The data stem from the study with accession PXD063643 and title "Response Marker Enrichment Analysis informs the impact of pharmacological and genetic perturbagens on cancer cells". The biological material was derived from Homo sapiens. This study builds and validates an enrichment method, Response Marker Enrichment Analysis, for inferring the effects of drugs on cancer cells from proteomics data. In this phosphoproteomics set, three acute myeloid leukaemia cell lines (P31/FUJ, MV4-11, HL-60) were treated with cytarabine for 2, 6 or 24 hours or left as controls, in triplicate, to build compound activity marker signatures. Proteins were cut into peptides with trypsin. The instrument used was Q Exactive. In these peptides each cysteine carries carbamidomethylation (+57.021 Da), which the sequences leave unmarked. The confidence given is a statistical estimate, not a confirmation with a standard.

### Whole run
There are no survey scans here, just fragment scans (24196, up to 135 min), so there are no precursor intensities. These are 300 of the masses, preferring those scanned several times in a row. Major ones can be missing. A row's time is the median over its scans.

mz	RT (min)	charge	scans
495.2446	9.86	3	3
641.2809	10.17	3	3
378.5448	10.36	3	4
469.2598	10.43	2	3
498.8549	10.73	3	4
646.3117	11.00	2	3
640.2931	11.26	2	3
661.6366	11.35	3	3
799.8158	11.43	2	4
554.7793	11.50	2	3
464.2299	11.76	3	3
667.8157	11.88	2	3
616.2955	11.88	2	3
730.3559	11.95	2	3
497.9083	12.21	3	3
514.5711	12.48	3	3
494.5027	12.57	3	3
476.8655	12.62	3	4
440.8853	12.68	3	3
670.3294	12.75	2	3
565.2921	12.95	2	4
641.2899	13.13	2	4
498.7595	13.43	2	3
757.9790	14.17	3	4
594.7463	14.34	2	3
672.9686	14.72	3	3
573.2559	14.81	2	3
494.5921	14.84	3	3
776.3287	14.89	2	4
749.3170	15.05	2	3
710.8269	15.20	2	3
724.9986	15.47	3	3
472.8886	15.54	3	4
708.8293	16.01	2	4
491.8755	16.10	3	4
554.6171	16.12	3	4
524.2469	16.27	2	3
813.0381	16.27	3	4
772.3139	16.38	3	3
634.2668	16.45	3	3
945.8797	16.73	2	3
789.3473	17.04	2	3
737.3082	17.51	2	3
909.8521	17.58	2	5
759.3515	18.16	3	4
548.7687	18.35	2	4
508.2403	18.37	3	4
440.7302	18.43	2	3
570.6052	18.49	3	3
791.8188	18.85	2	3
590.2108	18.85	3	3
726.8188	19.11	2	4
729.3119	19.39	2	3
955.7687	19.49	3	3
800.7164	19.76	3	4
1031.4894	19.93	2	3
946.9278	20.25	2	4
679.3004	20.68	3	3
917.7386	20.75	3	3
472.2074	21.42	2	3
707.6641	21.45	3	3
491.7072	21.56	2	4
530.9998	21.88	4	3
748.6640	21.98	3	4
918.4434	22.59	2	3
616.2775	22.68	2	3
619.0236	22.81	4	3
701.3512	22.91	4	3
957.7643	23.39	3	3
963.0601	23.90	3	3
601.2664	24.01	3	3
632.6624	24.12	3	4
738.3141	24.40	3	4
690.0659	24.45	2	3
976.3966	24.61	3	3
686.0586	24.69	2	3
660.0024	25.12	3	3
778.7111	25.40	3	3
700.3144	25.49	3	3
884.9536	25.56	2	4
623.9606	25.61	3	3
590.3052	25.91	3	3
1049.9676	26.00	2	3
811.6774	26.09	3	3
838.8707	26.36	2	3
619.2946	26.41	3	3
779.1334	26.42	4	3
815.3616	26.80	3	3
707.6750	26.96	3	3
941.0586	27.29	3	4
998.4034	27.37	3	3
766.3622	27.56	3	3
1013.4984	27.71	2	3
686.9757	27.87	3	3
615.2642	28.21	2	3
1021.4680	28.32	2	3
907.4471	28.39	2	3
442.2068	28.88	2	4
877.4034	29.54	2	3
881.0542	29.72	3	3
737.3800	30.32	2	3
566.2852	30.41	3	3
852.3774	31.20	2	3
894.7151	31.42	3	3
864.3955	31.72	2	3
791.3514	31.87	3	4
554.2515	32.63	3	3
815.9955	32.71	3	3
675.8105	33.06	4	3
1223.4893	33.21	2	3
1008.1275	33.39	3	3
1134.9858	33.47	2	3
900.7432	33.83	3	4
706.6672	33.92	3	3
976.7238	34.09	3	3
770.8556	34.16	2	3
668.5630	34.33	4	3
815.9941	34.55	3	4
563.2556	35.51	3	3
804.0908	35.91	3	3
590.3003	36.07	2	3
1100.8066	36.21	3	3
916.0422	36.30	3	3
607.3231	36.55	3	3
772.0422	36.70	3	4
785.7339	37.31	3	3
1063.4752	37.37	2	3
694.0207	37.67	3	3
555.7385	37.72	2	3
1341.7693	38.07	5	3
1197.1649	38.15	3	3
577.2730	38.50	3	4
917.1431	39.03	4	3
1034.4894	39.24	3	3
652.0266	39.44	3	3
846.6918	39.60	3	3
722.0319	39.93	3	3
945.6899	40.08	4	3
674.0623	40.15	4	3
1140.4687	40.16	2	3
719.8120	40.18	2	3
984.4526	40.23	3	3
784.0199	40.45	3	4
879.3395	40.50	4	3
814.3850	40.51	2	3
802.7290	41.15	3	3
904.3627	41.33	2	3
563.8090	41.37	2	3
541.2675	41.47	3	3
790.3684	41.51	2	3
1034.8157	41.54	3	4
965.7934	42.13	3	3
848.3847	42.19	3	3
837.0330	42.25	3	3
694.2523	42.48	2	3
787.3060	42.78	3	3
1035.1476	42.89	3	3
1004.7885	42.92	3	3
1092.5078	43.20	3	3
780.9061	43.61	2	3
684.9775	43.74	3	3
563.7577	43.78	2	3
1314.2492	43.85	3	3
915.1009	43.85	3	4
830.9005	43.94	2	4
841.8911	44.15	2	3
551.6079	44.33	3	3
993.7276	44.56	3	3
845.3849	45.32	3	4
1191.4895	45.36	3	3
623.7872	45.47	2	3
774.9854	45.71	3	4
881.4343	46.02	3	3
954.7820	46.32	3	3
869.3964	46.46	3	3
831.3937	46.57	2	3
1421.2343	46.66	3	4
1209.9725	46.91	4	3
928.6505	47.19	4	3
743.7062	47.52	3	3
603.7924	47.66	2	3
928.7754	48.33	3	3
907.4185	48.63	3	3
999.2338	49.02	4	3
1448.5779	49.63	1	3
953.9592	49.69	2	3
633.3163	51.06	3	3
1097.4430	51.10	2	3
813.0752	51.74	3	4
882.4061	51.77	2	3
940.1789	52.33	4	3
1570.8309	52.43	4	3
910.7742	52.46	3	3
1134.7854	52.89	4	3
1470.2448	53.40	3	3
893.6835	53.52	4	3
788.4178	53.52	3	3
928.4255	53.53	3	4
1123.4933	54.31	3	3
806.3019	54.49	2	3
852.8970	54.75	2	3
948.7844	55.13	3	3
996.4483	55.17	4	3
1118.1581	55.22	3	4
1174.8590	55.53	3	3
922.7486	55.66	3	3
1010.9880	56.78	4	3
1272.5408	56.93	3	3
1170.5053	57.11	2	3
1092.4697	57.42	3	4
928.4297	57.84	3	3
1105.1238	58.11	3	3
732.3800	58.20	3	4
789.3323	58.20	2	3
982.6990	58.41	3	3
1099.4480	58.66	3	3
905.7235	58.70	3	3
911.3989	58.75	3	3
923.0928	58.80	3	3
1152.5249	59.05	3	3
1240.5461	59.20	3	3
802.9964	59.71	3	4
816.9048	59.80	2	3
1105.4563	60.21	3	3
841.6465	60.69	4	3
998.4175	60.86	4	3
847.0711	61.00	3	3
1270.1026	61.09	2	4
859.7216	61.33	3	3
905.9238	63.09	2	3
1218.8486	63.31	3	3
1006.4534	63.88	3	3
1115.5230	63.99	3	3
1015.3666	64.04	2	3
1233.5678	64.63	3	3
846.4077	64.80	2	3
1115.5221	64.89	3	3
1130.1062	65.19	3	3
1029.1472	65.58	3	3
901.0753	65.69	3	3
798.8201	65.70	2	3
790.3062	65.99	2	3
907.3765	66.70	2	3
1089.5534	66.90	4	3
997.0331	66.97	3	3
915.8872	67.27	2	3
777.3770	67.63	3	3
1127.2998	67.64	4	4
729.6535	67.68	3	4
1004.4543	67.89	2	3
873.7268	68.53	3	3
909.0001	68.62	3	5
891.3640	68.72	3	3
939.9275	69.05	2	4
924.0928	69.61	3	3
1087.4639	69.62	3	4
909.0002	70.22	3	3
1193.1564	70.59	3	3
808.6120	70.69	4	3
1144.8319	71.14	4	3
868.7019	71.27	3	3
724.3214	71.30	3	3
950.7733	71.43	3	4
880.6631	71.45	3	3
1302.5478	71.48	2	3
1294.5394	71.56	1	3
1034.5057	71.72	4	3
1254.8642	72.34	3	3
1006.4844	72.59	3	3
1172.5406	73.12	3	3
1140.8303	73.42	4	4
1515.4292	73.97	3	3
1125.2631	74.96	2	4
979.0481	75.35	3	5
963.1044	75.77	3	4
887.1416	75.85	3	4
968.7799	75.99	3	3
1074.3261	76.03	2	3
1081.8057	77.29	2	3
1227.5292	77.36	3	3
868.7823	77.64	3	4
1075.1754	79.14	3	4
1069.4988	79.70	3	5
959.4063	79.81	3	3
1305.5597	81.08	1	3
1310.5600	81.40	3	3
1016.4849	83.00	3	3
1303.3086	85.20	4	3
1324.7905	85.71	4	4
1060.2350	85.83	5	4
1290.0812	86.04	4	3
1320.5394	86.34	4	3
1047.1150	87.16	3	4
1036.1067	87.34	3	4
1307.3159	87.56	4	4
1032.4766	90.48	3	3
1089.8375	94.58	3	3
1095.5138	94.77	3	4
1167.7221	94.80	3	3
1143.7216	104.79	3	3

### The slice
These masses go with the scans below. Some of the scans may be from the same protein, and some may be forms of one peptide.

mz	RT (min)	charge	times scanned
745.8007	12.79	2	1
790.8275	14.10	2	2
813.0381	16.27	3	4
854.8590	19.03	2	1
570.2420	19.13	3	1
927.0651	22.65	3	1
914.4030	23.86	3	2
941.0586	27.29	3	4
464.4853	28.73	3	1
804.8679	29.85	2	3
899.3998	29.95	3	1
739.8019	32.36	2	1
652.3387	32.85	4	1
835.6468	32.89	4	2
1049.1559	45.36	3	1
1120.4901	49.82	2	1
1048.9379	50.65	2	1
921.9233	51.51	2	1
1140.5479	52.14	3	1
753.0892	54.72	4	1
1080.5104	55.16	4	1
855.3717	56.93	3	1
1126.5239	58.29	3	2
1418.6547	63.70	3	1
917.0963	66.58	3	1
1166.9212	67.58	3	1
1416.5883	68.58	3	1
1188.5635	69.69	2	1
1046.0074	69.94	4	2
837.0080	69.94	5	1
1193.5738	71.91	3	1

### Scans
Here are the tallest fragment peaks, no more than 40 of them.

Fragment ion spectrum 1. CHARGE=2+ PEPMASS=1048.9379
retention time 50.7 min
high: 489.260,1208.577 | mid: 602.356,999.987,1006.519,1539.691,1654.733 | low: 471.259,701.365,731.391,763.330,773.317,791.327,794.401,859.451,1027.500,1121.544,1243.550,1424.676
Hits:
  SGSLDDS[Phospho]FSDFQELPASSK	strong
From: Synergin gamma (SYNRG, Q9UMZ2)
What each peak is: 1208.58 is y11+; 1539.69 is y14-H3PO4+; 1654.73 is y15-H3PO4+; 602.36 is y6+; 1006.52 is y9+; 471.26 is y5-H2O+; 731.39 is y7+; 1424.68 is y13-H3PO4+; 1121.54 is y10+; 859.45 is y8+

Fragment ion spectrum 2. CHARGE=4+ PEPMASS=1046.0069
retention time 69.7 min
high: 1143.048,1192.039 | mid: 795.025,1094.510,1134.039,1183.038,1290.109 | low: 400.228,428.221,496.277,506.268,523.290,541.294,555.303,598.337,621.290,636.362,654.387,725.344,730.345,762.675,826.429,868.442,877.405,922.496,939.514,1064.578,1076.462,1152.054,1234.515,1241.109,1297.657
Hits:
  EALNIIGDISTSTVSTPVPPPVDDTWLQSASSHS[Phospho]PTPQR	weak
  EALNIIGDISTSTVSTPVPPPVDDTWLQSASS[Phospho]HSPTPQR	very weak
  EALNIIGDISTSTVSTPVPPPVDDTWLQSAS[Phospho]SHSPTPQR	very weak
From: Dynamin-2 (DNM2, P50570), if the peptide is right
What each peak is, taking the likeliest candidate: 1143.05 is y21-H3PO4++; 1192.04 is y21++; 1290.11 is y23++; 1094.51 is y20-H3PO4++; 1183.04 is y21-H2O++; 795.03 is y21+++; 1241.11 is y23-H3PO4++; 541.29 is b5+; 598.34 is y5+; 523.29 is b5-H2O+; 762.68 is y20+++; 654.39 is b6+; 428.22 is b4+; 621.29 is int(PPPVDD); 1234.52 is y11+; 939.51 is b9+; 400.23 is y3+; 636.36 is b6-H2O+; 1297.66 is b13-H2O+; 826.43 is b8+; 1076.46 is y9+; 922.50 is b9-NH3+

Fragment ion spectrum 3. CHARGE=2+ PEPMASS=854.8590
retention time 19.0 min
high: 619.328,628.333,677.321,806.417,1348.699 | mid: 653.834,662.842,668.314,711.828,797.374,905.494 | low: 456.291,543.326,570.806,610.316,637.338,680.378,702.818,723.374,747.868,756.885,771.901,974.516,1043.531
Hits:
  TSS[Phospho]PPSS[Phospho]PQHSPALR	moderate
  TSS[Phospho]PPS[Phospho]SPQHSPALR	very weak
From: PR domain zinc finger protein 2 (PRDM2, Q13029)
What each peak is, taking the likeliest candidate: 677.32 is y12++; 628.33 is y12-H3PO4++; 905.49 is y8+; 711.83 is y13-H3PO4++; 668.31 is y12-H2O++; 543.33 is y5+; 456.29 is y4+; 680.38 is y6+; 974.52 is y9-H3PO4+

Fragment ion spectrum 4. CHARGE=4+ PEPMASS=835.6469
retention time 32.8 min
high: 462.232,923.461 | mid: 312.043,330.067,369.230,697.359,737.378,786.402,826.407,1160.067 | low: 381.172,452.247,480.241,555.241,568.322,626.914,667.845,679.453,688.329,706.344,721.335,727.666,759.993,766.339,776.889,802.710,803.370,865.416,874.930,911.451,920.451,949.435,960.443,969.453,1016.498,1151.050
Hits:
  GTEPS[Phospho]PGGTPQPSRPVSPAGPPEGVPEEAQPPR	very weak
  GTEPSPGGTPQPSRPVS[Phospho]PAGPPEGVPEEAQPPR	very weak
  GTEPSPGGT[Phospho]PQPSRPVSPAGPPEGVPEEAQPPR	very weak
From: B-cell CLL/lymphoma 7 protein family member C (BCL7C, Q8WUZ0), if the peptide is right
What each peak is, taking the likeliest candidate: 923.46 is y8+; 462.23 is y8++; 697.36 is y6+; 826.41 is y7+; 1160.07 is b25-H3PO4++; 369.23 is y3+; 969.45 is b20++; 568.32 is y5+; 920.45 is b20-H3PO4++; 960.44 is b20-H2O++; 555.24 is int(PEEAQ); 766.34 is b9-H3PO4+

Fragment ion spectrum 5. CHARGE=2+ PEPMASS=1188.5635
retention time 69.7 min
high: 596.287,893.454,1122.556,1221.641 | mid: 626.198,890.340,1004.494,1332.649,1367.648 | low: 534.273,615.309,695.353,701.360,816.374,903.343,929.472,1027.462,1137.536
Hits:
  LDFGS[Phospho]LSNLQVTQPTVGMNFK	weak
  LDFGSLS[Phospho]NLQVTQPTVGMNFK	weak
From: Small ribosomal subunit protein eS17 (RPS17, P08708)
What each peak is, taking the likeliest candidate: 893.45 is y8+; 1122.56 is y10+; 1221.64 is y11+; 596.29 is y5+; 1332.65 is y12-NH3+; 1004.49 is y9-NH3+; 615.31 is b6-H3PO4+; 816.37 is b8-H3PO4+; 929.47 is b9-H3PO4+; 695.35 is y6+; 1027.46 is b9+

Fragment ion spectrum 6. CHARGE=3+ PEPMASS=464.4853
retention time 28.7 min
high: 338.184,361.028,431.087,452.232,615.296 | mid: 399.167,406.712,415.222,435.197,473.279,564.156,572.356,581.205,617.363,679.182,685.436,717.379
Hits:
  [Acetyl]-MSYYGS[Phospho]Y[Phospho]YR	very weak
  [Acetyl]-MS[Phospho]YYGSY[Phospho]YR	very weak
  [Acetyl]-MSYY[Phospho]GSY[Phospho]YR	very weak
  [Acetyl]-MS[Phospho]YYGS[Phospho]YYR	very weak
From: Keratin-associated protein 19-4 (KRTAP19-4, Q3LI73) (or a close relative), a common contaminant, if the peptide is right
What each peak is, taking the likeliest candidate: 338.18 is y2+; 581.21 is y3+

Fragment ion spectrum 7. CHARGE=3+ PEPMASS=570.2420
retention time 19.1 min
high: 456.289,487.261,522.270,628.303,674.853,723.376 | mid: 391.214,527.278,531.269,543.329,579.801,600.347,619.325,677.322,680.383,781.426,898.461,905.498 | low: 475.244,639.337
Hits:
  TSS[Phospho]PPSS[Phospho]PQHSPALR	weak
  TS[Phospho]SPPSS[Phospho]PQHSPALR	very weak
  TSS[Phospho]PPS[Phospho]SPQHSPALR	very weak
  T[Phospho]SSPPSS[Phospho]PQHSPALR	very weak
From: PR domain zinc finger protein 2 (PRDM2, Q13029)
What each peak is, taking the likeliest candidate: 456.29 is y4+; 680.38 is y6+; 579.80 is y11-H3PO4++; 543.33 is y5+; 677.32 is y12++; 905.50 is y8+; 531.27 is y10-H3PO4++

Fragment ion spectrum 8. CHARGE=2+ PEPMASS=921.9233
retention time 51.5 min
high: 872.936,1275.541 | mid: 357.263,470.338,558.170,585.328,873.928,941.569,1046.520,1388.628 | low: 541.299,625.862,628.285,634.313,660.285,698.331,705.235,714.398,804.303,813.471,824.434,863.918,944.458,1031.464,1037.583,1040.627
Hits:
  S[Phospho]DEEDFVKVEDLPLK	very strong
From: Pericentriolar material 1 protein (PCM1, Q15154)
What each peak is: 872.94 is prec-H3PO4++; 1275.54 is b11-H3PO4+; 941.57 is y8+; 470.34 is y4+; 558.17 is b5-H3PO4+; 1388.63 is b12-H3PO4+; 714.40 is y6+; 813.47 is y7+; 804.30 is b7-H3PO4+; 1040.63 is y9+; 1031.46 is b9-H3PO4+; 705.24 is b6-H3PO4+

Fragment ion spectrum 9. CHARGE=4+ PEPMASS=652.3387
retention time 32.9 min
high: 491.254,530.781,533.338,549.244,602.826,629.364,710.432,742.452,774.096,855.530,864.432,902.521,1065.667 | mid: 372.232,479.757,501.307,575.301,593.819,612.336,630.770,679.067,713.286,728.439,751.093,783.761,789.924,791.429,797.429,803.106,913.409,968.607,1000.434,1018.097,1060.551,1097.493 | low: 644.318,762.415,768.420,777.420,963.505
Hits:
  TS[Phospho]SSETEEKKPEKPLILQSLGPK	very weak
  T[Phospho]SSSETEEKKPEKPLILQSLGPK	very weak
  TSS[Phospho]SETEEKKPEKPLILQSLGPK	very weak
  TSSS[Phospho]ETEEKKPEKPLILQSLGPK	very weak
From: CD2-associated protein (CD2AP, Q9Y5K6)
What each peak is, taking the likeliest candidate: 1065.67 is y10+; 742.45 is y7+; 855.53 is y8+; 710.43 is y13++; 533.34 is y10++; 629.36 is y6+; 968.61 is y9+; 501.31 is y5+; 679.07 is y18+++; 1018.10 is y18++; 612.34 is y6-NH3+; 751.09 is y20+++

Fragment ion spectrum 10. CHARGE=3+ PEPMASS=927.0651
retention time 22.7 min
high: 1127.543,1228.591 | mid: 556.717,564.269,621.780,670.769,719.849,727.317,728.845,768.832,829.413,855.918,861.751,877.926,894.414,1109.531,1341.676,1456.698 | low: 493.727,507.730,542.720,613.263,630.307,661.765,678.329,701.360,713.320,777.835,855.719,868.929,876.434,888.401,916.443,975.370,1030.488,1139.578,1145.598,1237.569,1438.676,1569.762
Hits:
  S[Phospho]RSHTS[Phospho]EGAHLDITPNSGAAGNSAGPK	very weak
  S[Phospho]RS[Phospho]HTSEGAHLDITPNSGAAGNSAGPK	very weak
  S[Phospho]RSHT[Phospho]SEGAHLDITPNSGAAGNSAGPK	very weak
  SRS[Phospho]HTS[Phospho]EGAHLDITPNSGAAGNSAGPK	very weak
From: Protein NDRG1 (NDRG1, Q92597), if the peptide is right
What each peak is, taking the likeliest candidate: 1127.54 is y13+; 1228.59 is y14+; 670.77 is b12-H3PO4++; 1456.70 is y16+; 719.85 is y16-H2O++; 894.41 is prec-H3PO4+++; 1341.68 is y15+; 728.85 is y16++; 556.72 is b10-H3PO4++; 564.27 is y13++; 727.32 is b13-H3PO4++; 1109.53 is y13-H2O+; 829.41 is y10+; 916.44 is y11+; 777.84 is b14-H3PO4++; 613.26 is b11-H3PO4++; 701.36 is y8+; 1030.49 is y12+; 1569.76 is y17+; 1438.68 is y16-H2O+; 975.37 is b9-H3PO4+

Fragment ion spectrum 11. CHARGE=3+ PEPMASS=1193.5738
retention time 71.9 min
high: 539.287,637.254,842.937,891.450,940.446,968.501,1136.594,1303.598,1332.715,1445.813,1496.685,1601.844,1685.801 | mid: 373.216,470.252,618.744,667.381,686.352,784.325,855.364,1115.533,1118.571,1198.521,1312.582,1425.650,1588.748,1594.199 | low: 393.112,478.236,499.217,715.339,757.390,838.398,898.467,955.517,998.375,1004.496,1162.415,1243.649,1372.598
Hits:
  KILDPNTGEPAPVLSS[Phospho]PPPADVSTFLAFPS[Phospho]PEK	moderate
  KILDPNTGEPAPVLS[Phospho]SPPPADVSTFLAFPS[Phospho]PEK	very weak
From: Ran GTPase-activating protein 1 (RANGAP1, P46060)
What each peak is, taking the likeliest candidate: 1445.81 is b14+; 1601.84 is b16-H3PO4+; 891.45 is y17-H3PO4++; 1685.80 is y15+; 1136.59 is b11+; 940.45 is y17++; 1332.72 is b13+; 968.50 is b9+; 539.29 is y5-H3PO4+; 1303.60 is y11+; 842.94 is y16-H3PO4++; 637.25 is y5+; 784.33 is y6+; 855.36 is y7+; 1588.75 is y14+; 1118.57 is b11-H2O+; 686.35 is y6-H3PO4+; 1115.53 is y9+; 757.39 is y7-H3PO4+; 499.22 is int(PNTGE); 898.47 is b18-H3PO4++

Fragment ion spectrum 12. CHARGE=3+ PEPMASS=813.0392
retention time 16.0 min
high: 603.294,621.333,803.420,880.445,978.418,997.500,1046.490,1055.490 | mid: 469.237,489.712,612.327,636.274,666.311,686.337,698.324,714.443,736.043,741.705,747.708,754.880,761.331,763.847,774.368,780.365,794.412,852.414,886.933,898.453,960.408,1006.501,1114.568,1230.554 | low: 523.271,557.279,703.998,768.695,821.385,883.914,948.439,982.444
Hits:
  TKPTQAAGPSS[Phospho]PQKPPT[Phospho]PEETK	weak
  TKPTQAAGPS[Phospho]SPQKPPT[Phospho]PEETK	very weak
  TKPT[Phospho]QAAGPSSPQKPPT[Phospho]PEETK	very weak
From: DNA repair protein XRCC1 (XRCC1, P18887)
What each peak is, taking the likeliest candidate: 978.42 is y8+; 603.29 is y5+; 1046.49 is b20-H3PO4++; 880.45 is y8-H3PO4+; 1055.49 is y20-H3PO4++; 780.37 is prec-H3PO4+++; 686.34 is y6-H3PO4+; 960.41 is y8-H2O+; 489.71 is y8++; 469.24 is int(PTQAA); 666.31 is b13++; 821.39 is y15-H3PO4++

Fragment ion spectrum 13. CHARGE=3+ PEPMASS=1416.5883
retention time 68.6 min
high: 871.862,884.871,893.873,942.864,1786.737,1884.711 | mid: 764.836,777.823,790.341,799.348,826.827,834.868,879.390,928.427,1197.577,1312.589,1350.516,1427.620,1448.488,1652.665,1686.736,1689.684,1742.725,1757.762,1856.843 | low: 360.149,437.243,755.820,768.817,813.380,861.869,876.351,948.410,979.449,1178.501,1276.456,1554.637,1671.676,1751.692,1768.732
Hits:
  LGLGIDEDDPTADDTSAAVTEEM[Oxidation]PPLEGDDDTS[Phospho]RMEEVD at M+1	weak
  LGLGIDEDDPTADDTSAAVTEEM[Oxidation]PPLEGDDDT[Phospho]SRMEEVD at M+1	very weak
From: Heat shock protein HSP 90-alpha (HSP90AA1, P07900)
What each peak is, taking the likeliest candidate: 893.87 is y16-H3PO4++; 1786.74 is y16-H3PO4+; 942.86 is y16++; 1884.71 is y16+; 928.43 is b9+; 1448.49 is y12+; 1856.84 is b19+; 1689.68 is y15-H3PO4+; 1350.52 is y12-H3PO4+; 1312.59 is b13+; 1757.76 is b18+; 1686.74 is b17+; 1427.62 is b14+; 1197.58 is b12+; 437.24 is int(PPLE); 948.41 is y8-H3PO4+; 1276.46 is y10+

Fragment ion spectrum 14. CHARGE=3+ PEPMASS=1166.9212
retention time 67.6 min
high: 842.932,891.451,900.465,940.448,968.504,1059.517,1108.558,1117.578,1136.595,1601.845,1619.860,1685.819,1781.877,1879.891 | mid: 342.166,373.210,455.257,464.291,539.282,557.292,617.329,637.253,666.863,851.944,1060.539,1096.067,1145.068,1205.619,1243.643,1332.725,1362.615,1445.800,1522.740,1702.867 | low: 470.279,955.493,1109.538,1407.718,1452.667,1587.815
Hits:
  KILDPNTGEPAPVLSSPPPADVST[Phospho]FLAFPSPEK	weak
  KILDPNTGEPAPVLSSPPPADVSTFLAFPS[Phospho]PEK	weak
  KILDPNTGEPAPVLSSPPPADVS[Phospho]TFLAFPSPEK	very weak
From: Ran GTPase-activating protein 1 (RANGAP1, P46060)
What each peak is, taking the likeliest candidate: 891.45 is y17-H3PO4++; 1619.86 is b16+; 940.45 is y17++; 1601.85 is b16-H2O+; 1136.60 is b11+; 968.50 is b9+; 1879.89 is y17+; 842.93 is y16-H3PO4++; 1685.82 is y32++; 539.28 is y5-H2O+; 1445.80 is b14+; 1332.73 is b13+; 617.33 is b12++; 1205.62 is y11-H3PO4+; 373.21 is y3+; 557.29 is y5+; 666.86 is b13++; 1587.82 is y15-H3PO4+

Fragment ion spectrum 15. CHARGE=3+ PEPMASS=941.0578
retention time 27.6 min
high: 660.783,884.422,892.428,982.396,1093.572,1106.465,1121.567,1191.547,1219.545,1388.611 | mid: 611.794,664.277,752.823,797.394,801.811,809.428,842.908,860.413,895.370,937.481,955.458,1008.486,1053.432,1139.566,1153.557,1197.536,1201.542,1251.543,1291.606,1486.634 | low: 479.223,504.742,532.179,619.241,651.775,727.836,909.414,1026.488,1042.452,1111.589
Hits:
  AT[Phospho]ASPRPSSGNIPSS[Phospho]PTASGGGS[Phospho]PTSPR	moderate
  ATAS[Phospho]PRPSSGNIPS[Phospho]SPTASGGGS[Phospho]PTSPR	very weak
From: Bridging integrator 2 (BIN2, Q9UBW5), if the peptide is right
What each peak is, taking the likeliest candidate: 1219.55 is b12+; 1121.57 is b12-H3PO4+; 1106.47 is b11+; 660.78 is y14-H3PO4++; 884.42 is y10-H3PO4+; 1191.55 is a12+; 982.40 is y10+; 752.82 is y16-H3PO4++; 1008.49 is b11-H3PO4+; 1251.54 is y13+; 895.37 is y9+; 801.81 is y16++; 797.39 is y9-H3PO4+; 1153.56 is y13-H3PO4+; 1053.43 is y11+; 955.46 is y11-H3PO4+; 1201.54 is b12-H2O+; 664.28 is b6+; 504.74 is b11-H3PO4++

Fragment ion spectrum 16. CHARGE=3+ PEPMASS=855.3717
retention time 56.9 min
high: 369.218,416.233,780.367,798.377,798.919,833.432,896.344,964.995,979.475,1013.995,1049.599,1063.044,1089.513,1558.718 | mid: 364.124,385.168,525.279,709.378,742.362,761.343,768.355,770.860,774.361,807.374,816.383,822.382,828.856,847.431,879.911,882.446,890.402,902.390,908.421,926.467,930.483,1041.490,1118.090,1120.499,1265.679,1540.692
Hits:
  TPADTGFAFPDWAYKPESS[Phospho]PGSR	moderate
  TPADTGFAFPDWAYKPES[Phospho]SPGSR	very weak
From: ETS domain-containing transcription factor ERF (ERF, P50548)
What each peak is, taking the likeliest candidate: 798.38 is y8-H3PO4+; 416.23 is y4+; 896.34 is y8+; 1558.72 is y14-H3PO4+; 1089.51 is y10-H3PO4+; 828.86 is y14++; 908.42 is b9+; 761.34 is b8+; 1120.50 is b11+; 1540.69 is b14+; 890.40 is b9-H2O+; 926.47 is y9-H3PO4+; 385.17 is b4+; 1041.49 is y19-H3PO4++; 902.39 is y15++

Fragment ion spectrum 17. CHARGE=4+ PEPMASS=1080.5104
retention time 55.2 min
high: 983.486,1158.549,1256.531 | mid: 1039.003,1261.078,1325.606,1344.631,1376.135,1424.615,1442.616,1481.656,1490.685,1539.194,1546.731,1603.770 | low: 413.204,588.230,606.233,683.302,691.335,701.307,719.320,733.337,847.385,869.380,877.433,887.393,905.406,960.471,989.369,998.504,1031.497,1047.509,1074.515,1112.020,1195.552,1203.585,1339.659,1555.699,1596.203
Hits:
  IETSIGQSTVIIDLTEDS[Phospho]NEQPDSLVDHNKLNSEASPSR	moderate
  IETS[Phospho]IGQSTVIIDLTEDSNEQPDSLVDHNKLNSEASPSR	very weak
From: Chromatin assembly factor 1 subunit A (CHAF1A, Q13111), if the peptide is right
What each peak is, taking the likeliest candidate: 983.49 is y18++; 1261.08 is y23-H3PO4++; 1376.14 is y25-H3PO4++; 1546.73 is y28-H3PO4++; 1325.61 is y24-H3PO4++; 1539.19 is y27++; 1481.66 is y26++; 1039.00 is y19-NH3++; 877.43 is y16++; 1339.66 is y12+; 1047.51 is y19++; 1203.59 is y22-H3PO4++; 960.47 is y9+; 413.20 is b4-H2O+; 1112.02 is y20++; 998.50 is b10-H2O+; 733.34 is y7+; 847.39 is y8+

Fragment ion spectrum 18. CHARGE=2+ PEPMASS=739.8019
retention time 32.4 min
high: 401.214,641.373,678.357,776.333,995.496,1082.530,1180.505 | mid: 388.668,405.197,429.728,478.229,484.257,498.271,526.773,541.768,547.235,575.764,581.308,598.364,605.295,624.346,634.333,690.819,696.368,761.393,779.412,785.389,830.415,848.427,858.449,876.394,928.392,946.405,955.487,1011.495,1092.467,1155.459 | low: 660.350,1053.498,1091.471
Hits:
  VTSFS[Phospho]TPPT[Phospho]PER	strong
  VTSFST[Phospho]PPT[Phospho]PER	very weak
  VTS[Phospho]FSTPPT[Phospho]PER	very weak
From: Uncharacterized protein KIAA0930 (KIAA0930, Q6ICG6)
What each peak is, taking the likeliest candidate: 678.36 is y6-H3PO4+; 776.33 is y6+; 401.21 is y3+; 1180.51 is y10-H3PO4+; 946.41 is y8-H3PO4+; 581.31 is y5-H3PO4+; 484.26 is y4-H3PO4+; 388.67 is y6++; 779.41 is y7-H3PO4+; 605.30 is b6-H3PO4+; 547.24 is y9-H3PO4++; 690.82 is prec-H3PO4++

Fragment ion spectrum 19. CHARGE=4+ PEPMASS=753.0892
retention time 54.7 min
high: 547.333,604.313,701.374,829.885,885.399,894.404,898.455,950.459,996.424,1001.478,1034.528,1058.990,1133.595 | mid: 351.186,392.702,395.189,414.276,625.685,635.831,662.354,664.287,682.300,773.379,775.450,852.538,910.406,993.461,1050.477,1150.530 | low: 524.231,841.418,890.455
Hits:
  S[Phospho]PDLEASLDTLENNCHVGSDIDFRPK	strong
From: Chromatin assembly factor 1 subunit A (CHAF1A, Q13111)
What each peak is: 894.40 is y15++; 1034.53 is y9+; 885.40 is y15-H2O++; 1058.99 is y18++; 547.33 is y4+; 829.89 is y14++; 1133.60 is y10+; 1001.48 is y17++; 1050.48 is y18-NH3++; 910.41 is b9-H3PO4+; 662.35 is y5+; 1150.53 is y20-NH3++; 682.30 is b7-H3PO4+; 775.45 is y6+; 635.83 is y11++; 395.19 is b4-H3PO4+; 524.23 is b5-H3PO4+

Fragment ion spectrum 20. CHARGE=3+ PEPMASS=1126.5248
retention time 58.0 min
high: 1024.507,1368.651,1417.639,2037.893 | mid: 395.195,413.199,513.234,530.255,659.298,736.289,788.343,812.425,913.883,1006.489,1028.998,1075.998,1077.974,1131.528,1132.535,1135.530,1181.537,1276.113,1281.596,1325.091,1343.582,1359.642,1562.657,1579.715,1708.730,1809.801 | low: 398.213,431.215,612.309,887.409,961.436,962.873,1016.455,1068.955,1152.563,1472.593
Hits:
  IETSIGQSTVIIDLTEDS[Phospho]NEQPDSLVDHNK	strong
  IETSIGQSTVIIDLT[Phospho]EDSNEQPDSLVDHNK	very weak
From: Chromatin assembly factor 1 subunit A (CHAF1A, Q13111)
What each peak is, taking the likeliest candidate: 1024.51 is y9+; 1368.65 is y25-H3PO4++; 1417.64 is y25++; 2037.89 is y18-H3PO4+; 1809.80 is y16-H3PO4+; 1276.11 is y23-H3PO4++; 812.43 is y7+; 1579.72 is y14-H3PO4+; 413.20 is b4-H2O+; 1562.66 is y13+; 1132.54 is y20-H3PO4++; 1181.54 is y20++; 1708.73 is y15-H3PO4+; 513.23 is y4+; 1135.53 is y10-NH3+; 1006.49 is y9-H2O+; 1076.00 is y19-H3PO4++; 1325.09 is y23++; 1281.60 is y11+; 398.21 is y3+; 1152.56 is y10+; 431.22 is b4+; 612.31 is y5+

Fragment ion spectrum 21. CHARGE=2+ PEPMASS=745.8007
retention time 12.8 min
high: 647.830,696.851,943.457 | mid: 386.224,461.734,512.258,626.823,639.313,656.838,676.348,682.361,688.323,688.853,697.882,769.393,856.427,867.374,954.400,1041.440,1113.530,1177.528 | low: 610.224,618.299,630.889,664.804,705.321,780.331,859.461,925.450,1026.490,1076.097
Hits:
  TNSM[Oxidation]SSSGLGS[Phospho]PNR	strong
From: CCR4-NOT transcription complex subunit 2 (CNOT2, Q9NZN8)
What each peak is: 943.46 is y10-H3PO4+; 512.26 is y5-H3PO4+; 1041.44 is y10+; 856.43 is y9-H3PO4+; 769.39 is y8-H3PO4+; 867.37 is y8+; 682.36 is y7-H3PO4+; 954.40 is y9+; 1177.53 is y12-H3PO4+; 705.32 is y6-H2O+; 610.22 is y5+; 780.33 is y7+

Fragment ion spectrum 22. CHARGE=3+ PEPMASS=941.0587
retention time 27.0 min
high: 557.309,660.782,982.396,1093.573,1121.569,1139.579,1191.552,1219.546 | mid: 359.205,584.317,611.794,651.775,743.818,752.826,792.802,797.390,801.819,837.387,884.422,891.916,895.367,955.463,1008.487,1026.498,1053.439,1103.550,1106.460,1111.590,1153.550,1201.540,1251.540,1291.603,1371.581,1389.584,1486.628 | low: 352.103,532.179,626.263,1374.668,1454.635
Hits:
  ATASPRPSS[Phospho]GNIPSS[Phospho]PTASGGGS[Phospho]PTSPR	moderate
  ATASPRPS[Phospho]SGNIPS[Phospho]SPTASGGGS[Phospho]PTSPR	very weak
  ATASPRPSS[Phospho]GNIPS[Phospho]SPTASGGGS[Phospho]PTSPR	very weak
From: Bridging integrator 2 (BIN2, Q9UBW5)
What each peak is, taking the likeliest candidate: 1219.55 is b12+; 1121.57 is b12-H3PO4+; 1191.55 is a12+; 660.78 is y14-H3PO4++; 557.31 is y5+; 982.40 is y10+; 1106.46 is b11+; 752.83 is y16-H3PO4++; 801.82 is y16++; 884.42 is y10-H3PO4+; 1251.54 is y13+; 895.37 is y9+; 1153.55 is y13-H3PO4+; 1053.44 is y11+; 1008.49 is b11-H3PO4+; 797.39 is y9-H3PO4+; 1201.54 is b12-H2O+; 792.80 is y16-H2O++; 955.46 is y11-H3PO4+; 359.21 is y3+; 584.32 is b6+; 626.26 is y13++

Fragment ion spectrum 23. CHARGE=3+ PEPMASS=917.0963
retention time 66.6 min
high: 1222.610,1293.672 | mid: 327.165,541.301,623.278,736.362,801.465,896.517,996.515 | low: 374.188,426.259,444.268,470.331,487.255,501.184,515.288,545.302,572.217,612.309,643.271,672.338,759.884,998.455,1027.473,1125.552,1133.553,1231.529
Hits:
  T[Phospho]PSYSISSTLNPQAPEFILGCTASK	very weak
  TPSYS[Phospho]ISSTLNPQAPEFILGCTASK	very weak
  TPS[Phospho]YSISSTLNPQAPEFILGCTASK	very weak
  TPSYSIS[Phospho]STLNPQAPEFILGCTASK	very weak
From: Ubiquitin carboxyl-terminal hydrolase 10 (USP10, Q14694), if the peptide is right
What each peak is, taking the likeliest candidate: 1222.61 is y11+; 996.52 is y9+; 623.28 is y6+; 736.36 is y7+; 1133.55 is b11-H3PO4+; 1231.53 is b11+; 1125.55 is y10+; 759.88 is y14++; 487.26 is int(PEFI)

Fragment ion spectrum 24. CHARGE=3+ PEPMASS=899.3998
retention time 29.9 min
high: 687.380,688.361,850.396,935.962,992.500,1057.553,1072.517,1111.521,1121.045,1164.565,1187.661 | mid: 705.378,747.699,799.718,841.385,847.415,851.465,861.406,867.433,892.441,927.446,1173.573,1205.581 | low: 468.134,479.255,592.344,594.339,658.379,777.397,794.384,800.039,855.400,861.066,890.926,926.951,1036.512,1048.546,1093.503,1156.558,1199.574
Hits:
  NS[Phospho]SSPCISGTTHTLHDSSVASIETK	very weak
  NSSS[Phospho]PCISGTTHTLHDSSVASIETK	very weak
  NSS[Phospho]SPCISGTTHTLHDSSVASIETK	very weak
From: Protein DOP1A (DOP1A, Q5JWR5)
What each peak is, taking the likeliest candidate: 1121.05 is y21++; 935.96 is y18++; 1164.57 is y22++; 1072.52 is y20++; 1111.52 is b22-H3PO4++; 992.50 is y19++; 1173.57 is y11+; 927.45 is y18-NH3++; 892.44 is y17++; 1199.57 is y23-NH3++; 926.95 is y18-H2O++; 1036.51 is y10+; 1156.56 is y11-NH3+

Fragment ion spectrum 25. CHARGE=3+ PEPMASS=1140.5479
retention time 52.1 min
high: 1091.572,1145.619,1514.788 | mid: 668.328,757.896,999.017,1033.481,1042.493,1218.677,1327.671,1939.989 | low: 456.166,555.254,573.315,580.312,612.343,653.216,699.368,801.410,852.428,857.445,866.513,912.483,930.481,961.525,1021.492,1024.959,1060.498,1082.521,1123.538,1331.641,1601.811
Hits:
  S[Phospho]QEEVLPSSTTPSPGGALSPSGQPSSSATEVVLR	weak
From: Bridging integrator 2 (BIN2, Q9UBW5), if the peptide is right
What each peak is: 1145.62 is y11+; 1514.79 is y15+; 1327.67 is y28++; 668.33 is b6-H3PO4+; 999.02 is y21++; 757.90 is y15++; 1601.81 is y16+; 456.17 is b4-H3PO4+; 801.41 is y16++; 573.32 is y11++; 653.22 is b5+; 961.53 is y9+

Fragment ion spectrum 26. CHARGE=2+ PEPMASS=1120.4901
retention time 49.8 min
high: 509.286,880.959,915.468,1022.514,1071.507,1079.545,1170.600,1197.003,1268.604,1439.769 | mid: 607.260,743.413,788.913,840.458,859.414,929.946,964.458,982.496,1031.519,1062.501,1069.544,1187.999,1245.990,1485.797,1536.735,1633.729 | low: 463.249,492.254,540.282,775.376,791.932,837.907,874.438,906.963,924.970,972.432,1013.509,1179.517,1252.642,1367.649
Hits:
  VDS[Phospho]PSHGLVTSSLCIPS[Phospho]PAR	strong
From: Death domain-associated protein 6 (DAXX, Q9UER7)
What each peak is: 1071.51 is prec-H3PO4++; 880.96 is y17-H3PO4++; 509.29 is y5-H3PO4+; 1439.77 is y14-H3PO4+; 1170.60 is y11-H3PO4+; 607.26 is y5+; 929.95 is y17++; 964.46 is y18-H3PO4++; 788.91 is y15-H3PO4++; 1633.73 is b15+; 1069.54 is y10-H3PO4+; 837.91 is y15++; 775.38 is b8-H3PO4+; 874.44 is b9-H3PO4+; 1367.65 is y12+; 492.25 is int(PSHGL)

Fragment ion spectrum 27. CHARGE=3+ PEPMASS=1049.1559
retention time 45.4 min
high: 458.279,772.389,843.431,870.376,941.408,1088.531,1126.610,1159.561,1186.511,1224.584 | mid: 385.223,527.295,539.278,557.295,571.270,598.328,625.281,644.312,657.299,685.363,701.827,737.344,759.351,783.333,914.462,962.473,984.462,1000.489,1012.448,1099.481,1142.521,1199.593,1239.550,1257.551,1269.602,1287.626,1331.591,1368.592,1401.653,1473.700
Hits:
  TSPVTASDPAGPSYAAATLQASSAASSAS[Phospho]PVSR at M+2	very strong
From: DNA repair protein XRCC1 (XRCC1, P18887)
What each peak is: 1186.51 is y12+; 1088.53 is y12-H3PO4+; 458.28 is y4+; 843.43 is y9-H3PO4+; 1159.56 is y13-H3PO4+; 941.41 is y9+; 772.39 is y8-H3PO4+; 870.38 is y8+; 1257.55 is y13+; 1368.59 is y14-NH3+; 1099.48 is y11+; 759.35 is b8+; 914.46 is y10-H3PO4+; 571.27 is int(PVTASD); 685.36 is y7-H3PO4+; 1287.63 is y14-H3PO4+; 984.46 is b11+; 783.33 is y7+; 1012.45 is y10+; 598.33 is y6-H3PO4+; 527.30 is y5-H3PO4+; 1239.55 is y13-H2O+; 625.28 is y5+; 557.30 is b6+; 644.31 is b7+; 1331.59 is b14+; 1473.70 is b16+; 539.28 is b6-H2O+

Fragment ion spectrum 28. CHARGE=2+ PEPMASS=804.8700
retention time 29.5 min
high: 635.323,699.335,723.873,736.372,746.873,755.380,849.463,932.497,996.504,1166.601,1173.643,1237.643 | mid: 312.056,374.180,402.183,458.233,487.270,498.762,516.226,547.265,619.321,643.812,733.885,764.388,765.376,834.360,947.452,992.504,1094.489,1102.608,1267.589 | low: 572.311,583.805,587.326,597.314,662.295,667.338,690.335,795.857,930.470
Hits:
  LCAGIM[Oxidation]ITAS[Phospho]HNPK	very strong
From: Phosphopentomutase (PGM2, Q96G03)
What each peak is: 1237.64 is y12-H3PO4+; 996.50 is y9-H3PO4+; 736.37 is y7-H3PO4+; 849.46 is y8-H3PO4+; 1166.60 is y11-H3PO4+; 635.32 is y6-H3PO4+; 699.34 is y13-H3PO4++; 402.18 is b4+; 1267.59 is b12-H3PO4+; 619.32 is y12-H3PO4++; 947.45 is b9+; 834.36 is y7+; 498.76 is y9-H3PO4++; 1094.49 is y9+; 662.30 is b6+; 795.86 is prec-H2O++; 583.81 is y11-H3PO4++

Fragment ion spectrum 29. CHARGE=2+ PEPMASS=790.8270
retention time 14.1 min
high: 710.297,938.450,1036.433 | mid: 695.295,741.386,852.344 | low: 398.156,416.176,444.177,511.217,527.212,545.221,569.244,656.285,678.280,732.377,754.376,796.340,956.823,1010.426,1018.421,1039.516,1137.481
Hits:
  AEDGATPSPSNET[Phospho]PK	weak
  AEDGATPSPS[Phospho]NETPK	very weak
From: Myristoylated alanine-rich C-kinase substrate (MARCKS, P29966), if the peptide is right
What each peak is, taking the likeliest candidate: 1036.43 is y9+; 938.45 is y9-H3PO4+; 852.34 is y7+; 569.24 is y10++; 1018.42 is y9-H2O+; 1137.48 is y10+; 754.38 is y7-H3PO4+; 527.21 is b6-H2O+; 416.18 is a5+; 444.18 is b5+; 545.22 is b6+

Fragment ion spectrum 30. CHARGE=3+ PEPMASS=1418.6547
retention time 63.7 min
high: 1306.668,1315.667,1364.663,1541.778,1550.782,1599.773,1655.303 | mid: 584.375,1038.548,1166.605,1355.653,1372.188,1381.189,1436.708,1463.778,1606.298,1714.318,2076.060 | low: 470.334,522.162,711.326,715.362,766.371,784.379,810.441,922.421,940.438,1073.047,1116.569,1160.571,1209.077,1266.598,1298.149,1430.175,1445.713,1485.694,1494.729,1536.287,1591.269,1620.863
Hits:
  SSS[Phospho]PTSSLTQPIEMPTLSSS[Phospho]PTEERPTVGPGQQDNPLLK	weak
  SS[Phospho]SPTSSLTQPIEMPTLSSS[Phospho]PTEERPTVGPGQQDNPLLK	very weak
  SSSPTS[Phospho]SLTQPIEMPTLSSS[Phospho]PTEERPTVGPGQQDNPLLK	very weak
From: Lysine-specific demethylase 3B (KDM3B, Q7LBC6), if the peptide is right
What each peak is, taking the likeliest candidate: 1550.78 is y29-H3PO4++; 1599.77 is y29++; 1364.66 is y25++; 1315.67 is y25-H3PO4++; 1655.30 is y30-NH3++; 1038.55 is y19++; 2076.06 is y19+; 1714.32 is y31++; 1381.19 is y26-H3PO4++; 1463.78 is y14+; 584.38 is y5+; 1166.61 is y11+; 1355.65 is y25-H2O++; 1430.18 is y26++; 1485.69 is y27-H2O++; 1445.71 is y27-H3PO4++; 470.33 is y4+; 1591.27 is y29-NH3++; 1209.08 is y22++; 1494.73 is y27++; 1116.57 is y21-H3PO4++; 810.44 is y15++; 522.16 is b5-H2O+; 1073.05 is y20-H3PO4++

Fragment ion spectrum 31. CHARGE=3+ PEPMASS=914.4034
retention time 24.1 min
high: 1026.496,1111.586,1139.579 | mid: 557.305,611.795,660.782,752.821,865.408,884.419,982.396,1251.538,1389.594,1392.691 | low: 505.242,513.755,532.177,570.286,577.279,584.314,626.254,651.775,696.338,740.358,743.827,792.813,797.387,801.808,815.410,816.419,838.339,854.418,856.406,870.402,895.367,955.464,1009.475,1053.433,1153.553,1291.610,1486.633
Hits:
  ATASPRPSSGNIPSS[Phospho]PTASGGGS[Phospho]PTSPR	strong
From: Bridging integrator 2 (BIN2, Q9UBW5)
What each peak is: 1139.58 is b12+; 1111.59 is a12+; 1026.50 is b11+; 982.40 is y10+; 1392.69 is b15-H3PO4+; 557.31 is y5+; 660.78 is y14-H3PO4++; 884.42 is y10-H3PO4+; 752.82 is y16-H3PO4++; 1251.54 is y13+; 895.37 is y9+; 801.81 is y16++; 955.46 is y11-H3PO4+; 797.39 is y9-H3PO4+; 1053.43 is y11+; 1153.55 is y13-H3PO4+; 577.28 is y13-H3PO4++; 838.34 is y8+; 513.76 is b11++; 740.36 is y8-H3PO4+; 505.24 is b11-NH3++; 584.31 is b6+; 1009.48 is b11-NH3+; 792.81 is y16-H2O++; 570.29 is b12++

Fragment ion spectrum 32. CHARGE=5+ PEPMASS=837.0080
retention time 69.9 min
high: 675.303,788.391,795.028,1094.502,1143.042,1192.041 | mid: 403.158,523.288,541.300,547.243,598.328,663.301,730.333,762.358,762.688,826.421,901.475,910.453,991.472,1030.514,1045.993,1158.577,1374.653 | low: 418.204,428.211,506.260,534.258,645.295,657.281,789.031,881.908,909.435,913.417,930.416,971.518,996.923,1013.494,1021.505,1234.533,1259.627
Hits:
  EALNIIGDISTSTVSTPVPPPVDDTWLQSASSHS[Phospho]PTPQR	moderate
  EALNIIGDISTSTVSTPVPPPVDDTWLQSASS[Phospho]HSPTPQR	very weak
  EALNIIGDISTSTVSTPVPPPVDDTWLQSAS[Phospho]SHSPTPQR	very weak
From: Dynamin-2 (DNM2, P50570), if the peptide is right
What each peak is, taking the likeliest candidate: 1143.04 is y21-H3PO4++; 1192.04 is y21++; 795.03 is y21+++; 762.69 is y20+++; 1045.99 is y19-H3PO4++; 598.33 is y5+; 523.29 is b5-H2O+; 541.30 is b5+; 730.33 is y19+++; 826.42 is b8+; 506.26 is int(PPPVD); 428.21 is b4+; 1234.53 is y11+; 996.92 is y17++; 881.91 is y15++; 930.42 is y16-H2O++

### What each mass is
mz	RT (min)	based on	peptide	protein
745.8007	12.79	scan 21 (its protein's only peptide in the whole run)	TNSM[Oxidation]SSSGLGS[Phospho]PNR	CNOT2 (rests on one peptide)
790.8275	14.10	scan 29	AEDGATPSPSNET[Phospho]PK (only a guess)	MARCKS, if the peptide is right
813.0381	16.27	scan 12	TKPTQAAGPSS[Phospho]PQKPPT[Phospho]PEETK (site uncertain)	XRCC1
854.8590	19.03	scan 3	TSS[Phospho]PPSS[Phospho]PQHSPALR (site uncertain)	PRDM2
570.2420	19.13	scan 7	TSS[Phospho]PPSS[Phospho]PQHSPALR (site uncertain)	PRDM2
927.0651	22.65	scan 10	S[Phospho]RSHTS[Phospho]EGAHLDITPNSGAAGNSAGPK (only a guess)	NDRG1, if the peptide is right
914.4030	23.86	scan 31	ATASPRPSSGNIPSS[Phospho]PTASGGGS[Phospho]PTSPR	BIN2
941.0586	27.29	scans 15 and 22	ATASPRPSS[Phospho]GNIPSS[Phospho]PTASGGGS[Phospho]PTSPR (site uncertain)	BIN2
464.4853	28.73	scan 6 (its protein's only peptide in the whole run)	[Acetyl]-MSYYGS[Phospho]Y[Phospho]YR (only a guess)	KRTAP19-4 (or a close relative), a contaminant, if the peptide is right (rests on one peptide)
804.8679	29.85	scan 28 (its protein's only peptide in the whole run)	LCAGIM[Oxidation]ITAS[Phospho]HNPK	PGM2 (rests on one peptide)
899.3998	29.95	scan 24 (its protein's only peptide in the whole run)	NS[Phospho]SSPCISGTTHTLHDSSVASIETK (site uncertain)	DOP1A (rests on one peptide)
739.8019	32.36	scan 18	VTSFS[Phospho]TPPT[Phospho]PER (site uncertain)	KIAA0930
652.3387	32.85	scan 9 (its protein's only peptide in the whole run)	TS[Phospho]SSETEEKKPEKPLILQSLGPK (site uncertain)	CD2AP (rests on one peptide)
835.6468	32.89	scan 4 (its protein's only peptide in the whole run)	GTEPS[Phospho]PGGTPQPSRPVSPAGPPEGVPEEAQPPR (only a guess)	BCL7C, if the peptide is right (rests on one peptide)
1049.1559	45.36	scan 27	TSPVTASDPAGPSYAAATLQASSAASSAS[Phospho]PVSR at M+2	XRCC1
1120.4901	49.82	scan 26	VDS[Phospho]PSHGLVTSSLCIPS[Phospho]PAR	DAXX
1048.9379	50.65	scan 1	SGSLDDS[Phospho]FSDFQELPASSK	SYNRG
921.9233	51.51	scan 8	S[Phospho]DEEDFVKVEDLPLK	PCM1
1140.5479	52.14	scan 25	S[Phospho]QEEVLPSSTTPSPGGALSPSGQPSSSATEVVLR (uncertain)	BIN2, if the peptide is right
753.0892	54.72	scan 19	S[Phospho]PDLEASLDTLENNCHVGSDIDFRPK	CHAF1A
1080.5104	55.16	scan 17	IETSIGQSTVIIDLTEDS[Phospho]NEQPDSLVDHNKLNSEASPSR (uncertain)	CHAF1A, if the peptide is right
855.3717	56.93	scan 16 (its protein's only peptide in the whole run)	TPADTGFAFPDWAYKPESS[Phospho]PGSR (site uncertain)	ERF (rests on one peptide)
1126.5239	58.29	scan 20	IETSIGQSTVIIDLTEDS[Phospho]NEQPDSLVDHNK (site uncertain)	CHAF1A
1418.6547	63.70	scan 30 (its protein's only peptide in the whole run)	SSS[Phospho]PTSSLTQPIEMPTLSSS[Phospho]PTEERPTVGPGQQDNPLLK (uncertain)	KDM3B, if the peptide is right (rests on one peptide)
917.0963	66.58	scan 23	T[Phospho]PSYSISSTLNPQAPEFILGCTASK (only a guess)	USP10, if the peptide is right
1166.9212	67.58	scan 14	KILDPNTGEPAPVLSSPPPADVST[Phospho]FLAFPSPEK (site uncertain)	RANGAP1
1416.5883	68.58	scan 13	LGLGIDEDDPTADDTSAAVTEEM[Oxidation]PPLEGDDDTS[Phospho]RMEEVD at M+1 (site uncertain)	HSP90AA1
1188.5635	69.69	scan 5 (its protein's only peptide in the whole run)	LDFGS[Phospho]LSNLQVTQPTVGMNFK (site uncertain)	RPS17 (rests on one peptide)
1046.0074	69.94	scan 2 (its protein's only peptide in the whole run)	EALNIIGDISTSTVSTPVPPPVDDTWLQSASSHS[Phospho]PTPQR (uncertain)	DNM2, if the peptide is right (rests on one peptide)
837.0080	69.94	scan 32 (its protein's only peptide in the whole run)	EALNIIGDISTSTVSTPVPPPVDDTWLQSASSHS[Phospho]PTPQR (uncertain)	DNM2, if the peptide is right (rests on one peptide)
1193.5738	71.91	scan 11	KILDPNTGEPAPVLSS[Phospho]PPPADVSTFLAFPS[Phospho]PEK (site uncertain)	RANGAP1

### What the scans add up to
- Scans 12 and 27: 2 peptides of DNA repair protein XRCC1 (XRCC1, P18887). These scans cover residues 198-230 and 437-458 of its 633 residues.
- Scans 19 and 20: 2 peptides of Chromatin assembly factor 1 subunit A (CHAF1A, Q13111). These scans cover residues 65-90 and 106-135 of its 956 residues. Scan 17 may belong here too.